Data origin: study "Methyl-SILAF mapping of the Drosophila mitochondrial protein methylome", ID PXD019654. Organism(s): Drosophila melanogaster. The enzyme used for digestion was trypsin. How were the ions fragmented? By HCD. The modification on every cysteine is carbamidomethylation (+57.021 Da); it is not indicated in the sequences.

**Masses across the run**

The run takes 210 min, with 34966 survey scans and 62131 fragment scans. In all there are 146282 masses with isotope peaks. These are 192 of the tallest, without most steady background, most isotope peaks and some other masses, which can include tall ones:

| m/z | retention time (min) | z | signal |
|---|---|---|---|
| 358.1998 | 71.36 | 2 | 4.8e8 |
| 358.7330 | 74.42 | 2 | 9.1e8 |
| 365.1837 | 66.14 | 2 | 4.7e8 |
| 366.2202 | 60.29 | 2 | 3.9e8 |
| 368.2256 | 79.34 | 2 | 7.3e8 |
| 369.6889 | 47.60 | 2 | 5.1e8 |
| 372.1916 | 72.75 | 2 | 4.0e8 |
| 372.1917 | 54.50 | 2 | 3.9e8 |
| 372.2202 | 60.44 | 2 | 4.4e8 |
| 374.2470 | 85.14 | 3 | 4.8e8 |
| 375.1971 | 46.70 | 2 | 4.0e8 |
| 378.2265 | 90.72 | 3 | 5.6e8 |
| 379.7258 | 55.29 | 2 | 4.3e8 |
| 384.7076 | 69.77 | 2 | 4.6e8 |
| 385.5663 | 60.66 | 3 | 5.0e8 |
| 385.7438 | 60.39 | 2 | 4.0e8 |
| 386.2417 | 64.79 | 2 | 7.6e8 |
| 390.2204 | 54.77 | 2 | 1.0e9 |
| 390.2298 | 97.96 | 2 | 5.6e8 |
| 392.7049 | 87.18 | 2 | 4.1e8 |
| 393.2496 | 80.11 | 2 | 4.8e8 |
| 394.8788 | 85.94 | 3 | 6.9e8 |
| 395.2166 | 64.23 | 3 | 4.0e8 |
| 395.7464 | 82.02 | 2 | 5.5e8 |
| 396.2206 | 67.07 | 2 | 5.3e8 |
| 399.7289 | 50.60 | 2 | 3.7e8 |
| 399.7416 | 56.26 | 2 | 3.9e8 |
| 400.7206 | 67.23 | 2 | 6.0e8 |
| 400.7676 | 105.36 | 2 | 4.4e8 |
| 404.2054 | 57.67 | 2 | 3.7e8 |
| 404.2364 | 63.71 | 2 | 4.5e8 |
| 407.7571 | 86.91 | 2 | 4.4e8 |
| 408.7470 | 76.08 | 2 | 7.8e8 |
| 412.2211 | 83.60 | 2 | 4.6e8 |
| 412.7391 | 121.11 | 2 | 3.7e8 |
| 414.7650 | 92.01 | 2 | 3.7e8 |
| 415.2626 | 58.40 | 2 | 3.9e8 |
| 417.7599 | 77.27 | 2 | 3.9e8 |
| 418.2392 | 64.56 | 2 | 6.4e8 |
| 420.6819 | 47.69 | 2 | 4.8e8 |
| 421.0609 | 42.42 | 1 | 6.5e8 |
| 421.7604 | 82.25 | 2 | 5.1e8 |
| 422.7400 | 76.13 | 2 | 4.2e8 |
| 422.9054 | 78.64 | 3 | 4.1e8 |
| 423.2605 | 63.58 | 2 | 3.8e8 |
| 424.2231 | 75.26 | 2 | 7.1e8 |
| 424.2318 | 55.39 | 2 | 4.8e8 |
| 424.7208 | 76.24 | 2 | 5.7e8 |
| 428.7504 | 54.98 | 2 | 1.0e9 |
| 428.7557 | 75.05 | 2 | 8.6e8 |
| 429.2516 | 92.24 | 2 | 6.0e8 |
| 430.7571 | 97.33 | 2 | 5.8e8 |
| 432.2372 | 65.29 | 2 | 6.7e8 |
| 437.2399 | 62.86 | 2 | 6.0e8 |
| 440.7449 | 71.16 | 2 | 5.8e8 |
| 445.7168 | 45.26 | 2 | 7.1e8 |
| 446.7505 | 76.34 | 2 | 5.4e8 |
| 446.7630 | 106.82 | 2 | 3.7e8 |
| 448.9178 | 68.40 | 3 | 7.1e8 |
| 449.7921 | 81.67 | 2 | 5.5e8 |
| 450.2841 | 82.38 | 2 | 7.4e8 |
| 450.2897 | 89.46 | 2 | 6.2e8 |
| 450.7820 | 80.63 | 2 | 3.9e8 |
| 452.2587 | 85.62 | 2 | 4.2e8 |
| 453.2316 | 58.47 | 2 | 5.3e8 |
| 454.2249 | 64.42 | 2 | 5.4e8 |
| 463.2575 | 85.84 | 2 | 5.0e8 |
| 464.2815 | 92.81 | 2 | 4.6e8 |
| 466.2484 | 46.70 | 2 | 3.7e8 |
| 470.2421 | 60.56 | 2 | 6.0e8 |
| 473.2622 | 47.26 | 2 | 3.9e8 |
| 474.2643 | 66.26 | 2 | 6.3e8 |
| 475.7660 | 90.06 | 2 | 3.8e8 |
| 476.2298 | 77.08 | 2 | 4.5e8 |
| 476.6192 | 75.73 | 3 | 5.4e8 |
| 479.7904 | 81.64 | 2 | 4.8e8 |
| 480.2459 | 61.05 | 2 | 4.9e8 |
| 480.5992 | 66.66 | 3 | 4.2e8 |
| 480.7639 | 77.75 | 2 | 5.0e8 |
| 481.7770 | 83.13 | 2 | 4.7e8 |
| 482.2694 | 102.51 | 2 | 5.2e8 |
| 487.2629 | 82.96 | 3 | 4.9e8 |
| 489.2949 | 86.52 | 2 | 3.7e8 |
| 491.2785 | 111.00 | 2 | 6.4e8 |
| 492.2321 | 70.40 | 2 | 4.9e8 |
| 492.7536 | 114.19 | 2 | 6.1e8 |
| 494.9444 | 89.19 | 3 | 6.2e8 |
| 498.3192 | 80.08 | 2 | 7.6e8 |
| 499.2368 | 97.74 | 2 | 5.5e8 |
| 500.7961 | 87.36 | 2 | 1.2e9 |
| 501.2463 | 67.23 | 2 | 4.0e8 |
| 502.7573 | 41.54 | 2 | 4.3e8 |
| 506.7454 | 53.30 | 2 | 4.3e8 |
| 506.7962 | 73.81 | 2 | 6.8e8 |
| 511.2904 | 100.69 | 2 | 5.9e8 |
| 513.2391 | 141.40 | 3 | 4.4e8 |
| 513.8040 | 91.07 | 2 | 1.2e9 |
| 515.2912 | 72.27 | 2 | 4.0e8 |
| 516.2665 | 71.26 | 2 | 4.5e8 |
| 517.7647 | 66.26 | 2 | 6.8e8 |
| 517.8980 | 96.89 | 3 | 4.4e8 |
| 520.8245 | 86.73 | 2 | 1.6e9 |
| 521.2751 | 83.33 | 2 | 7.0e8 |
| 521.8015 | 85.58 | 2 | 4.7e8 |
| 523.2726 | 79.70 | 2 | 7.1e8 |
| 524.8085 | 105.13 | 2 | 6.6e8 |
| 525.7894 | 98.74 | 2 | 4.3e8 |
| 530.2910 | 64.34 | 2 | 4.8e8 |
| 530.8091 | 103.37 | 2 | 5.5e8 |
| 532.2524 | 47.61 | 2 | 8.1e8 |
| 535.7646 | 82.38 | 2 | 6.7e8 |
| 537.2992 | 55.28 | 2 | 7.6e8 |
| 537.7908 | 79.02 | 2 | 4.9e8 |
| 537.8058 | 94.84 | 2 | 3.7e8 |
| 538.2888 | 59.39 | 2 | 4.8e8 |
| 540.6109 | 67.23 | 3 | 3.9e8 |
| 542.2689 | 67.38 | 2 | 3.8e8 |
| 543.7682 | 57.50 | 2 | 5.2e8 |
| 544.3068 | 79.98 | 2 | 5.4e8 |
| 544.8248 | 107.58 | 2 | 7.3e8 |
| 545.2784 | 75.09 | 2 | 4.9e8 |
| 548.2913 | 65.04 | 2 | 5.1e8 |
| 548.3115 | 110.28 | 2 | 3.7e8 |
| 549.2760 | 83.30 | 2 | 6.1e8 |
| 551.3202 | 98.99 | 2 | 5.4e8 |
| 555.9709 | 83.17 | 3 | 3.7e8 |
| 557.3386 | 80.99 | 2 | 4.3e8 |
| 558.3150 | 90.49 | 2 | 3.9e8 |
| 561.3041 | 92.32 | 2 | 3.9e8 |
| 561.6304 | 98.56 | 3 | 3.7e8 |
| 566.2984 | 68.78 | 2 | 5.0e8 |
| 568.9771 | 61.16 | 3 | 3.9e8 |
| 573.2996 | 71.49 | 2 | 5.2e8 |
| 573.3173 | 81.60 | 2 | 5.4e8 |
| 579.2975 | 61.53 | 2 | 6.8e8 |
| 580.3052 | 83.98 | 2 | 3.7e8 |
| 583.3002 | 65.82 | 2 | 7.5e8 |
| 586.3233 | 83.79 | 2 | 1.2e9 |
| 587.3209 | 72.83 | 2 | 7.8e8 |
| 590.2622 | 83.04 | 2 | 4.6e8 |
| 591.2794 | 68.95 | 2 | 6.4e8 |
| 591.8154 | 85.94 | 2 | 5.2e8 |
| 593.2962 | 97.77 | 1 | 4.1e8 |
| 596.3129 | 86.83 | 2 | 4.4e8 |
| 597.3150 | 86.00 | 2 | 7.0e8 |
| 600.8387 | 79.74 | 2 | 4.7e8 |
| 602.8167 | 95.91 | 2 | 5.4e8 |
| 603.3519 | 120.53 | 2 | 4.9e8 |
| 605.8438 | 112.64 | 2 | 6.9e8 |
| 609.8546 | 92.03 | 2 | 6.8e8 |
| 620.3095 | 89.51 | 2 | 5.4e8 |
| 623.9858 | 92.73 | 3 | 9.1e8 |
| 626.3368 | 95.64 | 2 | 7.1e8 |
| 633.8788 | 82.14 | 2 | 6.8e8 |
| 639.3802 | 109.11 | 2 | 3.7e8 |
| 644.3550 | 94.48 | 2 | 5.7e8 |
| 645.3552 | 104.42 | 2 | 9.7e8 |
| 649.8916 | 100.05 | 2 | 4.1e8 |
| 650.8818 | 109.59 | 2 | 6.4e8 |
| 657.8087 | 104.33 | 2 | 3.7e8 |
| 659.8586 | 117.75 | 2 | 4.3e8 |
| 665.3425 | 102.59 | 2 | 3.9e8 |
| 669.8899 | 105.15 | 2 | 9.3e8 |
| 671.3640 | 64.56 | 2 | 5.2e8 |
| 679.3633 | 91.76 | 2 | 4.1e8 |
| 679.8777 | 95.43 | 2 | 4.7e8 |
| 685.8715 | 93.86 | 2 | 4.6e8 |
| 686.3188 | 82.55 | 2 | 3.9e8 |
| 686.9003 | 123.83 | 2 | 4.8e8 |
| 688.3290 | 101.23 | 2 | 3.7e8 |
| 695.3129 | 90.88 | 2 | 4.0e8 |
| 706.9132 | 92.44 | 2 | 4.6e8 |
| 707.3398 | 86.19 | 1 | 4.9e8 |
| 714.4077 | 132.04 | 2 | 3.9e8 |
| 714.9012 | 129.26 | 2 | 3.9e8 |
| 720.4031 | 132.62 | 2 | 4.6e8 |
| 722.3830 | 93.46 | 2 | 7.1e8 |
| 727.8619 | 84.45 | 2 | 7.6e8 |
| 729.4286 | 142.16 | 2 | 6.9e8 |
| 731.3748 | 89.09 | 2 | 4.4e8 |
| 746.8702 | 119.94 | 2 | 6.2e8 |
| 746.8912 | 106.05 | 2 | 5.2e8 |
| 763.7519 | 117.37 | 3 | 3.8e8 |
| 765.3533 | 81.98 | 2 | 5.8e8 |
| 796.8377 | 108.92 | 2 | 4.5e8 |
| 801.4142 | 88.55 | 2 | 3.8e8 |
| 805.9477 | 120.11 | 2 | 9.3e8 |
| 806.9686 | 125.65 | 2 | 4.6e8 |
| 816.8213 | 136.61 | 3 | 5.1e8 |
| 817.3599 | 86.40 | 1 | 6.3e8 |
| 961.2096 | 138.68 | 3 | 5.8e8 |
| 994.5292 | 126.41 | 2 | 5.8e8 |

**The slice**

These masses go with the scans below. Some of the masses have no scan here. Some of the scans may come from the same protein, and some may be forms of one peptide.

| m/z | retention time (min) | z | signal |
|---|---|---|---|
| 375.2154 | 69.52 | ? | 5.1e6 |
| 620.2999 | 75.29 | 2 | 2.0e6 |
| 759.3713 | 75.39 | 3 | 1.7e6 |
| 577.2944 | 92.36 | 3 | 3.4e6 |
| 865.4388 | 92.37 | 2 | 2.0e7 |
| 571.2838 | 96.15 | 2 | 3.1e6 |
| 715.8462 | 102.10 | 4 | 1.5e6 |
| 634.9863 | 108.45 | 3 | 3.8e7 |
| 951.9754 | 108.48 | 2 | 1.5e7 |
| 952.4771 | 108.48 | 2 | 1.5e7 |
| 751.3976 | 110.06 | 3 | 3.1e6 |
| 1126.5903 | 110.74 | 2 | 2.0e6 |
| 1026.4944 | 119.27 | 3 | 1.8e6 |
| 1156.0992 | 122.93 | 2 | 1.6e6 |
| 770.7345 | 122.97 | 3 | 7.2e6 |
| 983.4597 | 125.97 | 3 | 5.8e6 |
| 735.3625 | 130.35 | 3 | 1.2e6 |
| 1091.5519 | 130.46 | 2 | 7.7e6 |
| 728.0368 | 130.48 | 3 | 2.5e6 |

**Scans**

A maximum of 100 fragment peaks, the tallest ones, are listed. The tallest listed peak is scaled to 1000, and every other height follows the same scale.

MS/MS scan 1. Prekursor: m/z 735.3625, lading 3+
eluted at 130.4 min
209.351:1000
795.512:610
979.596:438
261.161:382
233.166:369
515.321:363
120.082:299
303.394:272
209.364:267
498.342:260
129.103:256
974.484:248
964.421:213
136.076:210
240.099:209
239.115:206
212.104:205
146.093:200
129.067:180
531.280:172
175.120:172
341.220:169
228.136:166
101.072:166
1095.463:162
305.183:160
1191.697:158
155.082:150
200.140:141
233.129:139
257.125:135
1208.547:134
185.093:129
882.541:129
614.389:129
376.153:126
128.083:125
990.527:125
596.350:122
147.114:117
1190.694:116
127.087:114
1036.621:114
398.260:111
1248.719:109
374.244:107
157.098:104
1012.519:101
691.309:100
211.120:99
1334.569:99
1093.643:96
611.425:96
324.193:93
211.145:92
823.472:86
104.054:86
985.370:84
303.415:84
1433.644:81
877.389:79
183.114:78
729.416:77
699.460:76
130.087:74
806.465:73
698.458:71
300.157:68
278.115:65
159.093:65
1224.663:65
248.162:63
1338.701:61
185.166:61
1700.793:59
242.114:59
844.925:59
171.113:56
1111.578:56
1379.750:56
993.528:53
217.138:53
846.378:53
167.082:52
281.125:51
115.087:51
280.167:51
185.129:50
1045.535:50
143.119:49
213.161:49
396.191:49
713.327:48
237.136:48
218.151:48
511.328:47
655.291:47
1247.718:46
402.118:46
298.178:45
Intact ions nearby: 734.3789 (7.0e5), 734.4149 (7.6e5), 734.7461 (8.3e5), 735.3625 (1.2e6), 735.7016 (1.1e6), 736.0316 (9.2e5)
Interpreted peaks: 101.072 a1+, 120.082 imm. F, 129.103 y1-H2O+, 130.087 y1-NH3+, 136.076 imm. Y, 147.114 y1+, 239.115 b2-H2O+, 240.099 b2-NH3+, 248.162 y2+, 257.125 b2+, 305.183 y3+, 515.321 y5+, 614.389 y6+, 974.484 y17++, 1012.519 y9+, 1111.578 y10+, 1224.663 y11+, 1338.701 y12+
ID: QQPYDAYNLVNFDVPIGTK + a sodium ion in place of a proton (+21.982 Da) (site open)
Certainty: 0.90
Also possible: -
Protein: Complex I-49kD (ND-49, Q9V4E0)

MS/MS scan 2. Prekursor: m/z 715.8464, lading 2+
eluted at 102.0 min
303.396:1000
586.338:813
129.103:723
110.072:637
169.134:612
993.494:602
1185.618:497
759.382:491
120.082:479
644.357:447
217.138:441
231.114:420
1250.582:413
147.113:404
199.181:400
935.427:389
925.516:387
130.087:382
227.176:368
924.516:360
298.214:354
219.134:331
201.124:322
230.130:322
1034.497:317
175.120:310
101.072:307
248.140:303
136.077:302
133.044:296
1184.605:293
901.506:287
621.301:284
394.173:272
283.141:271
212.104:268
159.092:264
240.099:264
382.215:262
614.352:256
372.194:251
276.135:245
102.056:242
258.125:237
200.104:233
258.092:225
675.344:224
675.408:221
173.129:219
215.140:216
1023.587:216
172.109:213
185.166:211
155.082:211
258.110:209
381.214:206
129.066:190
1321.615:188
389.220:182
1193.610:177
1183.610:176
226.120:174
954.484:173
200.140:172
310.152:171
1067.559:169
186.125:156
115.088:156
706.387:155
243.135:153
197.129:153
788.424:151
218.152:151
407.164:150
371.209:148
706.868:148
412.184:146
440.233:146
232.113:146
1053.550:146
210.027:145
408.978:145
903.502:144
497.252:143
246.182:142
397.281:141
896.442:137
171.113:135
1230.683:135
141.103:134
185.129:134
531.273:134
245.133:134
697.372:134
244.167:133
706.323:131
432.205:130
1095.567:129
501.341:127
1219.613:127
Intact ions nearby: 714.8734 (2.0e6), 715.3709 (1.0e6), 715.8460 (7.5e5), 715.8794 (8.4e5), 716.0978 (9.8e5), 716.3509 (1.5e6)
Interpreted peaks: nothing assigned
ID: no peptide assigned

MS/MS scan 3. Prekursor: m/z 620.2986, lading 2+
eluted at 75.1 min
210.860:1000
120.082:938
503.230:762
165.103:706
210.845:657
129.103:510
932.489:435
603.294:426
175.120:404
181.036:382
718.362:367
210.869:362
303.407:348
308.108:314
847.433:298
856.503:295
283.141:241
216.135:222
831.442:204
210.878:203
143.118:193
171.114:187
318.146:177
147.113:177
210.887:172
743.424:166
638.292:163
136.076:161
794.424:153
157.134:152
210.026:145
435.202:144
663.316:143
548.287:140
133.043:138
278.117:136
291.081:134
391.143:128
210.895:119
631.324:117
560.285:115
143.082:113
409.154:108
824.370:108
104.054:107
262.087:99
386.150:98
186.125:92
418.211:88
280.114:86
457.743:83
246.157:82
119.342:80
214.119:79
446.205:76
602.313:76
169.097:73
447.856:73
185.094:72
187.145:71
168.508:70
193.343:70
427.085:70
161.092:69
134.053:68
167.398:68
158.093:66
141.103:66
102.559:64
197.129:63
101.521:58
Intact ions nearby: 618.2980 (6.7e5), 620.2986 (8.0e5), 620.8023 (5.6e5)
Interpreted peaks: 120.082 imm. F, 133.043 imm. C(cam), 278.117 y2+, 280.114 a2+, 308.108 b2+, 386.150 PAGC internal, 391.143 b3-H2O+, 409.154 b3+, 457.743 y9-H2O++, 503.230 y5+, 631.324 y6+, 718.362 y7+, 831.442 y8+, 932.489 y9+
ID: FCTISKPAGCV
Certainty: 0.99
Also possible: -
Protein: CG14957 protein (CG14957, A4V9Y0)

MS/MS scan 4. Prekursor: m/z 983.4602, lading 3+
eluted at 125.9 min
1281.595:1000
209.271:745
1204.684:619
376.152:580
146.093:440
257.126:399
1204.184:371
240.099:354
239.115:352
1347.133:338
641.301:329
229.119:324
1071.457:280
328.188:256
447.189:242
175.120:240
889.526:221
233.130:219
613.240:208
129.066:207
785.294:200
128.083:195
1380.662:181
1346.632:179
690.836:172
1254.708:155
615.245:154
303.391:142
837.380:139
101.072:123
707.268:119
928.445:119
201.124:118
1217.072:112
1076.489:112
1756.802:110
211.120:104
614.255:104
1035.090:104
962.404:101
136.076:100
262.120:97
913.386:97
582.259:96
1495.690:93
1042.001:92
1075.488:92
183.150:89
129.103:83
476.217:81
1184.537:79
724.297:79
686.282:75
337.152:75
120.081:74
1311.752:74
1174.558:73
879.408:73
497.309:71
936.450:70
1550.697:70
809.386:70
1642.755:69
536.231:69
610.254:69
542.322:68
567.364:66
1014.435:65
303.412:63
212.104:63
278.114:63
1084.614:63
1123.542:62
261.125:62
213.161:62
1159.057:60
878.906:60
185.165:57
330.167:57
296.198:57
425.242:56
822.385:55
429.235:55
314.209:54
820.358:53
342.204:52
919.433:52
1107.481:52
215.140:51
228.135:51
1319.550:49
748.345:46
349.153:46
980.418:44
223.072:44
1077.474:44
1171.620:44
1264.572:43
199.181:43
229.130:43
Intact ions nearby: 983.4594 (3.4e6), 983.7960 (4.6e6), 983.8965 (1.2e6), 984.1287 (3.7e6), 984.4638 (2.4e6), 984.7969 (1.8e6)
Relative to scan 1, this peptide measures about 744.29 Da heavier. Shared peaks include that scan's b2+. Moved by the same mass, divided by the ion's charge: that scan's y9+ to 1756.802 (y15+ here), y17++ to 1346.632 (y23++ here).
Interpreted peaks: 101.072 a1+, 120.081 imm. F, 136.076 imm. Y, 175.120 y1+, 185.165 LV-CO internal, 213.161 LV internal, 228.135 NL internal, 229.130 a2+, 233.130 PY-CO internal, 239.115 b2-H2O+, 240.099 b2-NH3+, 257.126 b2+, 261.125 PY internal, 262.120 NF internal, 278.114 YN internal, 337.152 b3-NH3+, 349.153 AYN internal, 376.152 PYD internal, 425.242 DVPI internal, 447.189 PYDA internal, 476.217 VNFD internal, 497.309 PIGTK internal, 536.231 y9++, 610.254 PYDAY internal, 613.240 y4+, 614.255 b5-H2O+, 615.245 b5-NH3+, 641.301 y11++, 686.282 b6-NH3+, 690.836 y12++, 724.297 PYDAYN internal, 748.345 y13++, 785.294 y6+, 878.906 y15++, 879.408 y15++ iso1, 913.386 y7+, 919.433 y16-H2O++, 928.445 y16++, 962.404 b8-H2O+, 980.418 b8+, 1014.435 y8+, 1042.001 y18++, 1071.457 y9+, 1075.488 b9-H2O+, 1076.489 b9-H2O+ iso1, 1123.542 y19++, 1159.057 y20++, 1174.558 b10-H2O+, 1184.537 y10+, 1264.572 y11-NH3+, 1281.595 y11+, 1346.632 y23++, 1347.133 y23++ iso1, 1380.662 y12+, 1495.690 y13+, 1550.697 b13-H2O+, 1642.755 y14+, 1756.802 y15+
ID: QQPYDAYNLVNFDVPIGTKGDCYDR
Certainty: 0.99
Also possible: -
Protein: Complex I-49kD (ND-49, Q9V4E0)

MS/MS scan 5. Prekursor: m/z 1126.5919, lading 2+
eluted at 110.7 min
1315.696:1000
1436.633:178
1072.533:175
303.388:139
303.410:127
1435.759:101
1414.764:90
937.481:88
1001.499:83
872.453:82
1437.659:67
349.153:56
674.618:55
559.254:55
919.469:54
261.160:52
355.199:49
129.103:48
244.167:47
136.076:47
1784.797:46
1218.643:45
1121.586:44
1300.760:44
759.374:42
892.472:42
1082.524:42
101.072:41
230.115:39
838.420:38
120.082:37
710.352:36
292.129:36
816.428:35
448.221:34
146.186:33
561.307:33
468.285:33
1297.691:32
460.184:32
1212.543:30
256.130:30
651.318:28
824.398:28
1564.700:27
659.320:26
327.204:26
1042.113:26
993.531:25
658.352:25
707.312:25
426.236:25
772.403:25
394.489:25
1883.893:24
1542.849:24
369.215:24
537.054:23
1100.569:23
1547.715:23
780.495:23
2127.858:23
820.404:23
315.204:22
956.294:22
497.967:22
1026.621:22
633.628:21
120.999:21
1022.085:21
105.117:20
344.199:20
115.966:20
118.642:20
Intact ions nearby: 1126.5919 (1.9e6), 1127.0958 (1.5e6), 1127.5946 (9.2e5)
Interpreted peaks: 101.072 imm. Q, 120.082 imm. F, 129.103 y1-H2O+, 136.076 imm. Y, 230.115 TQ internal, 244.167 y2+, 261.160 b2+, 292.129 YQ internal, 315.204 y3+, 344.199 b3-H2O+, 349.153 QGY internal, 426.236 y4-H2O+, 448.221 GYQV internal, 658.352 y13++, 710.352 b6+, 820.404 b7-H2O+, 838.420 b7+, 919.469 b8-H2O+, 937.481 b8+, 993.531 y9+, 1121.586 y11+, 1218.643 y12+, 1297.691 y13-H2O+, 1315.696 y13+, 1414.764 y14+
ID: LFTQGYQVPPGATYTAIEAPK
Certainty: 0.99
Also possible: -
Protein: Complex I-49kD (ND-49, Q9V4E0)

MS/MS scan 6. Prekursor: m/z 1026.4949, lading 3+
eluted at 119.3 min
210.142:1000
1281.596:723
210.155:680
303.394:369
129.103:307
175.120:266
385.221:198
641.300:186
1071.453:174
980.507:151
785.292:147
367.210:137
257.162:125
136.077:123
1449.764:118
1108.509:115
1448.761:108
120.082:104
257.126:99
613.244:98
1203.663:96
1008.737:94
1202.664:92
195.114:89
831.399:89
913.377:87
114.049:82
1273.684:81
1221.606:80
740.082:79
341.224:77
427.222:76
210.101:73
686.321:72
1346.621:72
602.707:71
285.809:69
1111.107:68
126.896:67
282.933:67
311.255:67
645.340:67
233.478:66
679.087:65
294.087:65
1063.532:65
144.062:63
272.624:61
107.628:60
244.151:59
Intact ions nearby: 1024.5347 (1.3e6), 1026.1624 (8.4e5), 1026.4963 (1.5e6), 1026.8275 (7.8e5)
Interpreted peaks: 120.082 imm. F, 136.077 imm. Y, 175.120 y1+, 257.162 b2+, 367.210 b3-H2O+, 385.221 b3+, 613.244 y4+, 641.300 y11++, 645.340 b5+, 785.292 y6+, 831.399 b7+, 913.377 y7+, 1071.453 y9+, 1108.509 b9+, 1221.606 b10+, 1281.596 y11+, 1346.621 y23++
ID: KQQPYDAYNLVNFDVPIGTKGDCYDR via the M+1 peak
Certainty: 0.90
Also possible: -
Protein: Complex I-49kD (ND-49, Q9V4E0)

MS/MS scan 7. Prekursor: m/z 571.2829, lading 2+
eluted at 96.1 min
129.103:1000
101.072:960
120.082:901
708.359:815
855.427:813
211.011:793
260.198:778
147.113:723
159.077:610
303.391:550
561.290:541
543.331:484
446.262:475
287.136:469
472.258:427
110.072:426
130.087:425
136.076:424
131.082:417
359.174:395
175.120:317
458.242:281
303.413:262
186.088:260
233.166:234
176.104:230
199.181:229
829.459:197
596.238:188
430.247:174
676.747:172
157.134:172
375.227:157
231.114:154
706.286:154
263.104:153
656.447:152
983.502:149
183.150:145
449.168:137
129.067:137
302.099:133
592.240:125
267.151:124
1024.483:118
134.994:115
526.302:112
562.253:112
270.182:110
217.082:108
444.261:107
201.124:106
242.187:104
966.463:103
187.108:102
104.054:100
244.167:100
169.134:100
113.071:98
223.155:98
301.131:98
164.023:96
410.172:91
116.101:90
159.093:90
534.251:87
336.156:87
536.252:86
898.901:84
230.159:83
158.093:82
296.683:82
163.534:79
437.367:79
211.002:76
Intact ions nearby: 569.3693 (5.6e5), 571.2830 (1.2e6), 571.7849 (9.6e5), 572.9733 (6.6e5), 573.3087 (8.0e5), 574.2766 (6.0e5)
Interpreted peaks: 101.072 imm. Q, 120.082 imm. F, 129.103 y1-H2O+, 130.087 y1-NH3+, 131.082 a2+, 147.113 y1+, 159.077 b2+, 242.187 y2-H2O+, 260.198 y2+, 287.136 b3+, 302.099 DAD internal, 375.227 y3+, 410.172 FFD internal, 446.262 y4+, 449.168 FDAD internal, 561.290 y5+, 708.359 y6+, 855.427 y7+, 966.463 y8-NH3+
ID: TGQFFDADLK
Certainty: 0.99
Also possible: -
Protein: CG14957 protein (CG14957, A4V9Y0)

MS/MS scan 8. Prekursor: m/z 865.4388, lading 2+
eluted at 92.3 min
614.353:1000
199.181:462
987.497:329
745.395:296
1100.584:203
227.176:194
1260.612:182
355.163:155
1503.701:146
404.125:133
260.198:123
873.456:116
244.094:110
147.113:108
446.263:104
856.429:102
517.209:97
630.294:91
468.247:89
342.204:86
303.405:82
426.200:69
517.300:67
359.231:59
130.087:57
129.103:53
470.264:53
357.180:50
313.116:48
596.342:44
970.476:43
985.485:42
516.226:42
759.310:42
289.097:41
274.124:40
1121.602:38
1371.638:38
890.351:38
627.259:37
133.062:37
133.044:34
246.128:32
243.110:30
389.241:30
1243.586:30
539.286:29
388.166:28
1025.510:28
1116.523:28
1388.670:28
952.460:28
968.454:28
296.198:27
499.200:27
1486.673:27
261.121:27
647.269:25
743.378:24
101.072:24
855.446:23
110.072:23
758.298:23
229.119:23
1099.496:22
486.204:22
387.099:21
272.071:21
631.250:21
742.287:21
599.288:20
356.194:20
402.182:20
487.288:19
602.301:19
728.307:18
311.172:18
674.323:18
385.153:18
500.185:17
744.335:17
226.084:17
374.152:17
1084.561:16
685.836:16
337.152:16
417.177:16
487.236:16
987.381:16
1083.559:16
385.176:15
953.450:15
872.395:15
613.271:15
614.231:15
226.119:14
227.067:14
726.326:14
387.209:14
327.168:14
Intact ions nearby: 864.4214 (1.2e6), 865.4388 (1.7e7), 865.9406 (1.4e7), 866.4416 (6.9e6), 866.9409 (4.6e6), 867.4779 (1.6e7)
Interpreted peaks: 101.072 imm. Q, 129.103 y1-H2O+, 130.087 y1-NH3+, 133.044 imm. C(cam), 147.113 y1+, 199.181 a2+, 226.119 PAG internal, 227.176 b2+, 229.119 ID internal, 243.110 NQ internal, 244.094 DQ internal, 246.128 CL-CO internal, 260.198 y2+, 274.124 CL internal, 289.097 QC internal, 342.204 b3+, 355.163 PAGE internal, 356.194 LNQ internal, 357.180 IDQ internal, 374.152 NQM internal, 388.166 CLN internal, 389.241 y3+, 402.182 QCL internal, 404.125 DQC internal, 446.263 y4+, 468.247 PAGEI internal, 470.264 b4+, 487.236 LNQM internal, 516.226 QCLN internal, 517.209 IDQC internal, 517.300 y5+, 596.342 y6-H2O+, 602.301 a5+, 613.271 b5-NH3+, 614.353 y6+, 630.294 b5+, 685.836 y12-H2O++, 743.378 b6+, 745.395 y7+, 855.446 y8-H2O+, 856.429 prec-H2O++, 873.456 y8+, 968.454 b8-NH3+, 970.476 y9-NH3+, 985.485 b8+, 987.497 y9+, 1083.559 y10-NH3+, 1084.561 y10-NH3+ iso1, 1099.496 b9-NH3+, 1100.584 y10+, 1116.523 b9+, 1243.586 y11-NH3+, 1260.612 y11+, 1371.638 y12-NH3+, 1388.670 y12+, 1486.673 y13-NH3+, 1503.701 y13+
ID: IIDQCLNQMPAGEIK
Certainty: 0.99
Also possible: -
Protein: Complex I-49kD (ND-49, Q9V4E0)

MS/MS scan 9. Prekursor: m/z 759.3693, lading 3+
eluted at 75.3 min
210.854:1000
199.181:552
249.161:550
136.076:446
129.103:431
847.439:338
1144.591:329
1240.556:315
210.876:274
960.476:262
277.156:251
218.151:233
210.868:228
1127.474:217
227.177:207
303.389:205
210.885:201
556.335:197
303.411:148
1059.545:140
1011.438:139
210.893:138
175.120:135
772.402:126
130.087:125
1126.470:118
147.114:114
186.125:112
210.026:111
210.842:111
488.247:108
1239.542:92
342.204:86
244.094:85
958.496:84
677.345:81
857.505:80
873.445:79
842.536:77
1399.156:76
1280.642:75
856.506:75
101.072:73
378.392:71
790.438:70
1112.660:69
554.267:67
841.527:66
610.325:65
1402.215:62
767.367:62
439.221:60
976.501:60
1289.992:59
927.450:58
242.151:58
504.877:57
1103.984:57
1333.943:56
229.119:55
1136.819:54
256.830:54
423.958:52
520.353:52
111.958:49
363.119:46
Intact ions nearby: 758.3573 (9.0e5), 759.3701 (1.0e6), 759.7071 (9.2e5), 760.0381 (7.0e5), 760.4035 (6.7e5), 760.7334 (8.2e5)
Relative to scan 8, the neutral mass is about 546.22 Da heavier. Shared peaks include scan 8's b2+, b3+ and y1+.
Interpreted peaks: 101.072 imm. Q, 129.103 y1-H2O+, 130.087 y1-NH3+, 147.114 y1+, 199.181 a2+, 218.151 y2+, 227.177 b2+, 342.204 b3+, 677.345 y6+, 767.367 y14++, 790.438 y7+, 958.496 y9-H2O+, 976.501 y9+, 1144.591 y11+
ID: IIDQCLNQM[Oxidation]PAGEIKTDDAK
Certainty: 0.90
Also possible: -
Protein: Complex I-49kD (ND-49, Q9V4E0)
Looks chimeric with: VKGDTGKYEQIVSTGQVSPER, charge 3, m/z 760.07; its peaks: 175.120 y1+, 488.247 y4+, 772.402 y7+, 873.445 y8+, 960.476 y9+, 1059.545 y10+

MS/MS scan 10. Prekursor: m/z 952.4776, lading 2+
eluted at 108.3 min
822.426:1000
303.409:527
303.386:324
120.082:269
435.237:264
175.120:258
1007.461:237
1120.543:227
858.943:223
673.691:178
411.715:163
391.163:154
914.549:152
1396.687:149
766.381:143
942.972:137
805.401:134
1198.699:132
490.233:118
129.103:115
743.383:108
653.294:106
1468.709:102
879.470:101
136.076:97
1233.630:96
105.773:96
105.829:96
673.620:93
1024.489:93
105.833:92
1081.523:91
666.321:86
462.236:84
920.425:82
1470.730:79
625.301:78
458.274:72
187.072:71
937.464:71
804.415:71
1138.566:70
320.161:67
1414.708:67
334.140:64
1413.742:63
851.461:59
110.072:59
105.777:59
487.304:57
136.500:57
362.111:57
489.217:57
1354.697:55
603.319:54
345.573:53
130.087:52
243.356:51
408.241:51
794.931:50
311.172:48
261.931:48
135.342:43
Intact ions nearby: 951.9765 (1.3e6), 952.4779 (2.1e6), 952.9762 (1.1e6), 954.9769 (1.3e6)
Interpreted peaks: 120.082 imm. F, 136.076 imm. Y, 175.120 y1+, 187.072 b2+, 320.161 GVY internal, 334.140 b3+, 391.163 b4+, 435.237 y3+, 462.236 a5+, 490.233 b5+, 625.301 a6+, 653.294 b6+, 766.381 b7+, 804.415 y7-H2O+, 805.401 y7-NH3+, 822.426 y7+, 858.943 y15++, 879.470 b8+, 920.425 y8-NH3+, 937.464 y8+, 942.972 prec-H2O++, 1007.461 y9-NH3+, 1024.489 y9+, 1081.523 b10+, 1120.543 b11-H2O+, 1233.630 y11-NH3+, 1396.687 y12-NH3+, 1468.709 b14+
ID: GEFGVYLISDGSSRPYR via the M+1 peak
Certainty: 0.99
Also possible: -
Protein: Complex I-49kD (ND-49, Q9V4E0)

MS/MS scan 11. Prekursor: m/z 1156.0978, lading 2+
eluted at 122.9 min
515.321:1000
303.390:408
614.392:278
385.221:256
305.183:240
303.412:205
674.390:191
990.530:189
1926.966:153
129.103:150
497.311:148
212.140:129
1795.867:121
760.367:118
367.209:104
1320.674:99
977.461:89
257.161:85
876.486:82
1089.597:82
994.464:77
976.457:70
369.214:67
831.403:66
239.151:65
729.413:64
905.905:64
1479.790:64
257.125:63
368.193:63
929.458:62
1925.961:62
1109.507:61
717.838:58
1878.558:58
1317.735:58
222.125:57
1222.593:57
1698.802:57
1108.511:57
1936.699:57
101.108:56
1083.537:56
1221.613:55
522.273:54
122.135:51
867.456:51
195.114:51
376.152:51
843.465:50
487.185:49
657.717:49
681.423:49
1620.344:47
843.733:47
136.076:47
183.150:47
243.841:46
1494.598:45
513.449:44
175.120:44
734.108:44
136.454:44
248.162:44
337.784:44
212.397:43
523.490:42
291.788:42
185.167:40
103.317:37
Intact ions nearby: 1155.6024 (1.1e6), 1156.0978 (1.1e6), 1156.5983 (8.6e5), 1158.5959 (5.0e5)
Interpreted peaks: 101.108 a1+, 129.103 y1-H2O+, 136.076 imm. Y, 239.151 b2-H2O+, 248.162 y2+, 257.125 QQ internal, 257.161 b2+, 305.183 y3+, 367.209 b3-H2O+, 368.193 b3-NH3+, 369.214 PIGT internal, 376.152 PYD internal, 385.221 b3+, 497.311 y5-H2O+, 515.321 y5+, 614.392 y6+, 729.413 y7+, 760.367 b6+, 831.403 b7+, 876.486 y8+, 976.457 b8-H2O+, 977.461 b8-H2O+ iso1, 990.530 y9+, 994.464 b8+, 1089.597 y10+, 1108.511 b9+, 1109.507 b9+ iso1, 1320.674 b11+, 1479.790 y13+, 1795.867 b15+, 1925.961 y17+, 1926.966 y17+ iso1
ID: KQQPYDAYNLVNFDVPIGTK via the M+1 peak
Certainty: 0.99
Also possible: -
Protein: Complex I-49kD (ND-49, Q9V4E0)

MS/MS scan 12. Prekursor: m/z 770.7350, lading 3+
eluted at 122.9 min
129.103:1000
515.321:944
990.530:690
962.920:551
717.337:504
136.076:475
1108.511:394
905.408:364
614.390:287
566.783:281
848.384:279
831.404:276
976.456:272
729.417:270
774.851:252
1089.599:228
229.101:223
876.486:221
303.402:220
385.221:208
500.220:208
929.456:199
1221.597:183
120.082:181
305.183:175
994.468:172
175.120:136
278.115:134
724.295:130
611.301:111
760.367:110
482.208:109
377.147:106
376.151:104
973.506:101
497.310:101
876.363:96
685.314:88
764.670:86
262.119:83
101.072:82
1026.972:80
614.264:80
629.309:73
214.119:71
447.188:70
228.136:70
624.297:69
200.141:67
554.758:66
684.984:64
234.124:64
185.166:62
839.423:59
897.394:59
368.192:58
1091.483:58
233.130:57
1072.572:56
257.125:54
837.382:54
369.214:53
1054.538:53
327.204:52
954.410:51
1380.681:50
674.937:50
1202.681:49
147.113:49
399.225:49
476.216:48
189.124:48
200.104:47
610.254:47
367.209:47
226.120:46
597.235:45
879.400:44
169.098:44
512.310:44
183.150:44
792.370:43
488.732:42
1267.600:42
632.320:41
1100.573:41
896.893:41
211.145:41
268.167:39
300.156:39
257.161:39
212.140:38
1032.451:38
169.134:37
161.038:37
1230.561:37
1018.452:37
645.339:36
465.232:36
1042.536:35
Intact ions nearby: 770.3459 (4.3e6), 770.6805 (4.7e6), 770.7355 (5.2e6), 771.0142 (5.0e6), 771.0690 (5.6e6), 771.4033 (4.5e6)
Against scan 1, the neutral mass is about 106.12 Da heavier. Recurring here: that scan's y1+, y3+, y5+ and y6+.
Interpreted peaks: 101.072 imm. Q, 120.082 imm. F, 129.103 y1-H2O+, 136.076 imm. Y, 147.113 y1+, 183.150 PI-CO internal, 200.141 NL-CO internal, 211.145 PI internal, 214.119 VN internal, 226.120 QP internal, 228.136 NL internal, 233.130 b4-NH3++, 234.124 NF-CO internal, 257.125 QQ internal, 257.161 b2+, 262.119 NF internal, 268.167 PIG internal, 278.115 YN internal, 305.183 y3+, 327.204 NLV internal, 367.209 b3-H2O+, 368.192 b3-NH3+, 369.214 PIGT internal, 376.151 PYD internal, 377.147 NFD internal, 385.221 b3+, 447.188 PYDA internal, 476.216 VNFD internal, 488.732 b8-H2O++, 497.310 y5-H2O+, 515.321 y5+, 554.758 b9++, 610.254 PYDAY internal, 611.301 b10++, 614.390 y6+, 645.339 b5+, 724.295 PYDAYN internal, 729.417 y7+, 760.367 b6+, 831.404 b7+, 876.486 y8+, 973.506 y9-NH3+, 976.456 b8-H2O+, 990.530 y9+, 994.468 b8+, 1072.572 y10-NH3+, 1089.599 y10+, 1091.483 b9-NH3+, 1108.511 b9+, 1202.681 y11+, 1221.597 b10+
ID: KQQPYDAYNLVNFDVPIGTK
Certainty: 0.99
Also possible: -
Protein: Complex I-49kD (ND-49, Q9V4E0)

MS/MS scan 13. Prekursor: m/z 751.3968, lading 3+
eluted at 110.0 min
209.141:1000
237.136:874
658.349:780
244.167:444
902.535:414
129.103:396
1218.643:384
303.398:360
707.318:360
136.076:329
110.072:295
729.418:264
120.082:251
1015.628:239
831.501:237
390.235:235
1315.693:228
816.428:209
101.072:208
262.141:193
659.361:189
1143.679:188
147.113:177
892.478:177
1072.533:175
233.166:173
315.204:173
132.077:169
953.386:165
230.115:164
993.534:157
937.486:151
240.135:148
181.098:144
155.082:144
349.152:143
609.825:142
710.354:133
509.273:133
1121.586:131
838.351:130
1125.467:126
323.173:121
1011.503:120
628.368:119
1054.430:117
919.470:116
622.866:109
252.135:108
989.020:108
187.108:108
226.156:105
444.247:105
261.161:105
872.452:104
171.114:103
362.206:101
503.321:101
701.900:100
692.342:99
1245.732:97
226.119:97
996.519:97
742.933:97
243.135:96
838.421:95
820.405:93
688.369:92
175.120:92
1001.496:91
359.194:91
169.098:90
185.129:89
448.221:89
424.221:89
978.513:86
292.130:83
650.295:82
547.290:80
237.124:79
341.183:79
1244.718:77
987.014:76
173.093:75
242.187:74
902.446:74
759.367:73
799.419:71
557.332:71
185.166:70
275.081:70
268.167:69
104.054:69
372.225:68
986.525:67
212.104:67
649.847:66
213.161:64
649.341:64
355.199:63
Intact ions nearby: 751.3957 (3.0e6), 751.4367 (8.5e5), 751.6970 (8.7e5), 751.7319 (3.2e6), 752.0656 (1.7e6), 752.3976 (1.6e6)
Same neutral mass as scan 5, in a different charge state. Shared peaks include scan 5's b8+, y2+, y3+, y9+, y11+, y12+, y13+ and y13++.
Interpreted peaks: 101.072 imm. Q, 120.082 imm. F, 129.103 y1-H2O+, 136.076 imm. Y, 147.113 y1+, 212.104 GAT-H2O internal, 226.119 PGA internal, 226.156 y2-H2O+, 230.115 GAT internal, 233.166 a2+, 244.167 y2+, 252.135 PPG internal, 261.161 b2+, 315.204 y3+, 323.173 PPGA internal, 349.152 QGY internal, 362.206 b3+, 424.221 PPGAT internal, 444.247 y4+, 448.221 GYQV internal, 547.290 b5+, 557.332 y5+, 609.825 y12++, 628.368 y6+, 649.341 y13-H2O++, 649.847 y13-H2O++ iso1, 658.349 y13++, 692.342 b6-H2O+, 710.354 b6+, 729.418 y7+, 820.405 b7-H2O+, 838.421 b7+, 892.478 y8+, 919.470 b8-H2O+, 937.486 b8+, 993.534 y9+, 996.519 y19++, 1121.586 y11+, 1218.643 y12+, 1315.693 y13+
ID: LFTQGYQVPPGATYTAIEAPK
Certainty: 0.99
Also possible: -
Protein: Complex I-49kD (ND-49, Q9V4E0)

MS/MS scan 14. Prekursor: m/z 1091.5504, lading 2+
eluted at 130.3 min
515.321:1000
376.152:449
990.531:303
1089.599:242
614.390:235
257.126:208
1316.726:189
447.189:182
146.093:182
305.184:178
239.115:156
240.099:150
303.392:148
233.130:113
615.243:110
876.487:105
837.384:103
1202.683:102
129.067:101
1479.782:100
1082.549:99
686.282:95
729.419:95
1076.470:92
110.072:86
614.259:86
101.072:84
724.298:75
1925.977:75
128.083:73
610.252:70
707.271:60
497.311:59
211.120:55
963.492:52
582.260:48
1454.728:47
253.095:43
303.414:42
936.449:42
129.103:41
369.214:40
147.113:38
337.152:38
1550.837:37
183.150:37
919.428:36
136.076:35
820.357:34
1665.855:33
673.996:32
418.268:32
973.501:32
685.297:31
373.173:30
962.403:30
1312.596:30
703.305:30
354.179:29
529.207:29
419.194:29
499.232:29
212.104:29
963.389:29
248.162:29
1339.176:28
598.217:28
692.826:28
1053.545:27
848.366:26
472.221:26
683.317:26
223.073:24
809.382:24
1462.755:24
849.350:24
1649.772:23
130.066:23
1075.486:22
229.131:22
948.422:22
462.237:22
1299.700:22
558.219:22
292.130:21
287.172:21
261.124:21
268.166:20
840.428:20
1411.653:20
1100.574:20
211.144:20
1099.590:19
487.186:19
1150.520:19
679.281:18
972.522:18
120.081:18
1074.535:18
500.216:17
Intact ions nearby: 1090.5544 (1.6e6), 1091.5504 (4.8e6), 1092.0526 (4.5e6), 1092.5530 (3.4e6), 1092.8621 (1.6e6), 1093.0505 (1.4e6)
Compared with scan 1, this peptide measures about 21.98 Da lighter. Recurring here: that scan's b2+, y1+, y2+, y3+, y5+ and y6+. Moved by the same mass, divided by the ion's charge: scan 1's y9+ to 990.531, y10+ to 1089.599, y11+ to 1202.683, y12+ to 1316.726, y17++ to 963.492.
Interpreted peaks: 101.072 a1+, 120.081 imm. F, 129.103 y1-H2O+, 136.076 imm. Y, 147.113 y1+, 183.150 PI-CO internal, 211.144 PI internal, 229.131 a2+, 233.130 PY-CO internal, 239.115 b2-H2O+, 240.099 b2-NH3+, 248.162 y2+, 257.126 b2+, 261.124 PY internal, 268.166 PIG internal, 287.172 y3-H2O+, 305.184 y3+, 337.152 b3-NH3+, 354.179 b3+, 369.214 PIGT internal, 376.152 PYD internal, 418.268 y4+, 447.189 PYDA internal, 462.237 AYNL internal, 497.311 y5-H2O+, 499.232 b4-H2O+, 500.216 b4-NH3+, 515.321 y5+, 610.252 PYDAY internal, 614.259 b5-H2O+, 614.390 y6+, 615.243 b5-NH3+, 685.297 b6-H2O+, 686.282 b6-NH3+, 703.305 b6+, 724.298 PYDAYN internal, 729.419 y7+, 848.366 b7-H2O+, 849.350 b7-NH3+, 876.487 y8+, 962.403 b8-H2O+, 963.389 b8-NH3+, 963.492 y17++, 972.522 y9-H2O+, 973.501 y9-NH3+, 990.531 y9+, 1075.486 b9-H2O+, 1076.470 b9-NH3+, 1082.549 prec-H2O++, 1089.599 y10+, 1202.683 y11+, 1299.700 y12-NH3+, 1316.726 y12+, 1462.755 y13-NH3+, 1479.782 y13+, 1550.837 y14+, 1649.772 b14-H2O+, 1665.855 y15+, 1925.977 y17+
ID: QQPYDAYNLVNFDVPIGTK
Certainty: 0.99
Also possible: -
Protein: Complex I-49kD (ND-49, Q9V4E0)

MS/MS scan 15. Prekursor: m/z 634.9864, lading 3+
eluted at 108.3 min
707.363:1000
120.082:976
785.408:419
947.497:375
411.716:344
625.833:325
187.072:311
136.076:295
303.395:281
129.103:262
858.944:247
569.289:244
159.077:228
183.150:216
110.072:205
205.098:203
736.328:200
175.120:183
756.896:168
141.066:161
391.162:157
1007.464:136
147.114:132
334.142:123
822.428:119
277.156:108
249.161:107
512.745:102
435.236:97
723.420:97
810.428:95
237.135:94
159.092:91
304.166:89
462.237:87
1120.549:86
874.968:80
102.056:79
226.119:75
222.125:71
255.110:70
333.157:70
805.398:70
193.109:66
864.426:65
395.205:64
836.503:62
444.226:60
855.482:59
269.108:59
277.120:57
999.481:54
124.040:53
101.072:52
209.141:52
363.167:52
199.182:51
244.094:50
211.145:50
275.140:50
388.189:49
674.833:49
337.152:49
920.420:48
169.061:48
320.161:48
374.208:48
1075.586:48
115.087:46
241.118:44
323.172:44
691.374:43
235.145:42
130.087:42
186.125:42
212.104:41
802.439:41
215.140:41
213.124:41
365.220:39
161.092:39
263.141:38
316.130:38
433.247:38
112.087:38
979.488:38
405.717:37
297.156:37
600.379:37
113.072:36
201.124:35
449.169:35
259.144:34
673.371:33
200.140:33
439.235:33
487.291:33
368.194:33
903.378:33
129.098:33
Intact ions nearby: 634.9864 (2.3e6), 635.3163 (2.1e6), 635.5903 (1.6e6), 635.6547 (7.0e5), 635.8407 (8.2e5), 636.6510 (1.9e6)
Interpreted peaks: 102.056 imm. E, 112.087 imm. R-NH3, 120.082 imm. F, 136.076 imm. Y, 159.077 a2+, 169.061 b2-H2O+, 175.120 y1+, 187.072 b2+, 201.124 IS internal, 205.098 FG internal, 235.145 VY-CO internal, 249.161 YL-CO internal, 263.141 VY internal, 277.120 EF internal, 277.156 YL internal, 304.166 FGV internal, 316.130 b3-H2O+, 320.161 GVY internal, 334.142 b3+, 363.167 a4+, 391.162 b4+, 411.716 y7++, 433.247 GVYL internal, 435.236 y3+, 512.745 y9++, 569.289 y10++, 625.833 y11++, 707.363 y12++, 756.896 y13++, 785.408 y14++, 805.398 y7-NH3+, 822.428 y7+, 858.944 y15++, 920.420 y8-NH3+, 1007.464 y9-NH3+
ID: GEFGVYLISDGSSRPYR
Certainty: 0.99
Also possible: -
Protein: Complex I-49kD (ND-49, Q9V4E0)

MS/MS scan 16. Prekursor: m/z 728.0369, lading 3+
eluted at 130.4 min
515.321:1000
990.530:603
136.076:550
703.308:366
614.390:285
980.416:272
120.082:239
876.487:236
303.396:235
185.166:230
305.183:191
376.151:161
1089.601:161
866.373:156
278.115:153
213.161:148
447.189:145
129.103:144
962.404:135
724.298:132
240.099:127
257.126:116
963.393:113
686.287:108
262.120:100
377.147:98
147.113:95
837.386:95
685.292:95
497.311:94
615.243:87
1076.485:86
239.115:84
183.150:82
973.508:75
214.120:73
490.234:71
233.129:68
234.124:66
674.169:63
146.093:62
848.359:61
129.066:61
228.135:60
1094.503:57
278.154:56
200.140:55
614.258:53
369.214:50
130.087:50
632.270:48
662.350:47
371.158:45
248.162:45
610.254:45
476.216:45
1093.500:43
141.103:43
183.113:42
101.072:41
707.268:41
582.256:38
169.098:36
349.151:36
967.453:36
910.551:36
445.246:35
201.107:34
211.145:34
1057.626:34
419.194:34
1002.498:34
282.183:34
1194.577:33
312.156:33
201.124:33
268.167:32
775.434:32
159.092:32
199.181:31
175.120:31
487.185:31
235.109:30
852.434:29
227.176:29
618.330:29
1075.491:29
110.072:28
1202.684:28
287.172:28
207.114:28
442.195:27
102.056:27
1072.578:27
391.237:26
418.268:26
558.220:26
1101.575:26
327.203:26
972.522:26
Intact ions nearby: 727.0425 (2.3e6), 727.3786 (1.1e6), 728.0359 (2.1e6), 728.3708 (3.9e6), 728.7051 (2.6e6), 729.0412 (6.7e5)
The same neutral mass as scan 14, at another charge and at about the same time. The peaks in common include that scan's y3+, y4+, y5+, y6+, y8+, y9+, y10+ and y11+.
Interpreted peaks: 101.072 a1+, 120.082 imm. F, 129.103 y1-H2O+, 130.087 y1-NH3+, 136.076 imm. Y, 147.113 y1+, 183.150 PI-CO internal, 185.166 LV-CO internal, 200.140 NL-CO internal, 201.124 y4-NH3++, 207.114 AY-CO internal, 211.145 PI internal, 213.161 LV internal, 214.120 VN internal, 228.135 NL internal, 234.124 NF-CO internal, 235.109 AY internal, 239.115 b2-H2O+, 240.099 b2-NH3+, 248.162 y2+, 257.126 b2+, 262.120 NF internal, 268.167 PIG internal, 278.115 YN internal, 287.172 y3-H2O+, 305.183 y3+, 312.156 DVP internal, 327.203 NLV internal, 349.151 AYN internal, 369.214 PIGT internal, 376.151 PYD internal, 377.147 NFD internal, 418.268 y4+, 447.189 PYDA internal, 476.216 VNFD internal, 497.311 y5-H2O+, 515.321 y5+, 610.254 PYDAY internal, 614.258 b5-H2O+, 614.390 y6+, 615.243 b5-NH3+, 632.270 b5+, 685.292 b6-H2O+, 686.287 b6-NH3+, 703.308 b6+, 724.298 PYDAYN internal, 848.359 b7-H2O+, 866.373 b7+, 876.487 y8+, 962.404 b8-H2O+, 963.393 b8-NH3+, 972.522 y9-H2O+, 973.508 y9-NH3+, 980.416 b8+, 990.530 y9+, 1072.578 y10-NH3+, 1075.491 b9-H2O+, 1089.601 y10+, 1093.500 b9+, 1094.503 b9+ iso1, 1202.684 y11+
ID: QQPYDAYNLVNFDVPIGTK
Certainty: 0.99
Also possible: -
Protein: Complex I-49kD (ND-49, Q9V4E0)

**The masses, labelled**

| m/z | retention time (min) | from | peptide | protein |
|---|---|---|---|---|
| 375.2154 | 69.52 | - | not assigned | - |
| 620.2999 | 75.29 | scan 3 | FCTISKPAGCV | CG14957 protein (A4V9Y0) |
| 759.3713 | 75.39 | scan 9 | IIDQCLNQM[Oxidation]PAGEIKTDDAK | ND-49 |
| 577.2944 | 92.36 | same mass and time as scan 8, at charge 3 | IIDQCLNQMPAGEIK | ND-49 |
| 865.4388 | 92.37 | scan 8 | IIDQCLNQMPAGEIK | ND-49 |
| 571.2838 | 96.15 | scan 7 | TGQFFDADLK | CG14957 protein (A4V9Y0) |
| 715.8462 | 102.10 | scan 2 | not assigned | - |
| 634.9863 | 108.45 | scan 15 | GEFGVYLISDGSSRPYR | ND-49 |
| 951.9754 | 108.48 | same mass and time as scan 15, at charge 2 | GEFGVYLISDGSSRPYR | ND-49 |
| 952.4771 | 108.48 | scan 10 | GEFGVYLISDGSSRPYR via the M+1 peak | ND-49 |
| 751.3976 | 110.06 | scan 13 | LFTQGYQVPPGATYTAIEAPK | ND-49 |
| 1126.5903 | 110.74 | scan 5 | LFTQGYQVPPGATYTAIEAPK | ND-49 |
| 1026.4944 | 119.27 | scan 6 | KQQPYDAYNLVNFDVPIGTKGDCYDR via the M+1 peak | ND-49 |
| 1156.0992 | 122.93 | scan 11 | KQQPYDAYNLVNFDVPIGTK via the M+1 peak | ND-49 |
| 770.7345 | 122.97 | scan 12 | KQQPYDAYNLVNFDVPIGTK | ND-49 |
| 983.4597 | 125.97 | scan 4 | QQPYDAYNLVNFDVPIGTKGDCYDR | ND-49 |
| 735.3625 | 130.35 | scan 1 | QQPYDAYNLVNFDVPIGTK, carrying a sodium ion in place of a proton (+21.982 Da) at an undetermined site | ND-49 |
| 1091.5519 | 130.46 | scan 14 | QQPYDAYNLVNFDVPIGTK | ND-49 |
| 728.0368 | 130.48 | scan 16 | QQPYDAYNLVNFDVPIGTK | ND-49 |

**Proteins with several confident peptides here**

- Scans 1, 4, 5, 6, 8, 9, 10, 11, 12, 13, 14, 15 and 16: 8 peptides of Complex I-49kD (ND-49, Q9V4E0). These scans cover residues 309-334, 348-367 and 389-426 of its 468 residues.
- Scans 3 and 7: 2 peptides of CG14957 protein (CG14957, A4V9Y0). These scans cover residues 76-96 of its 96 residues.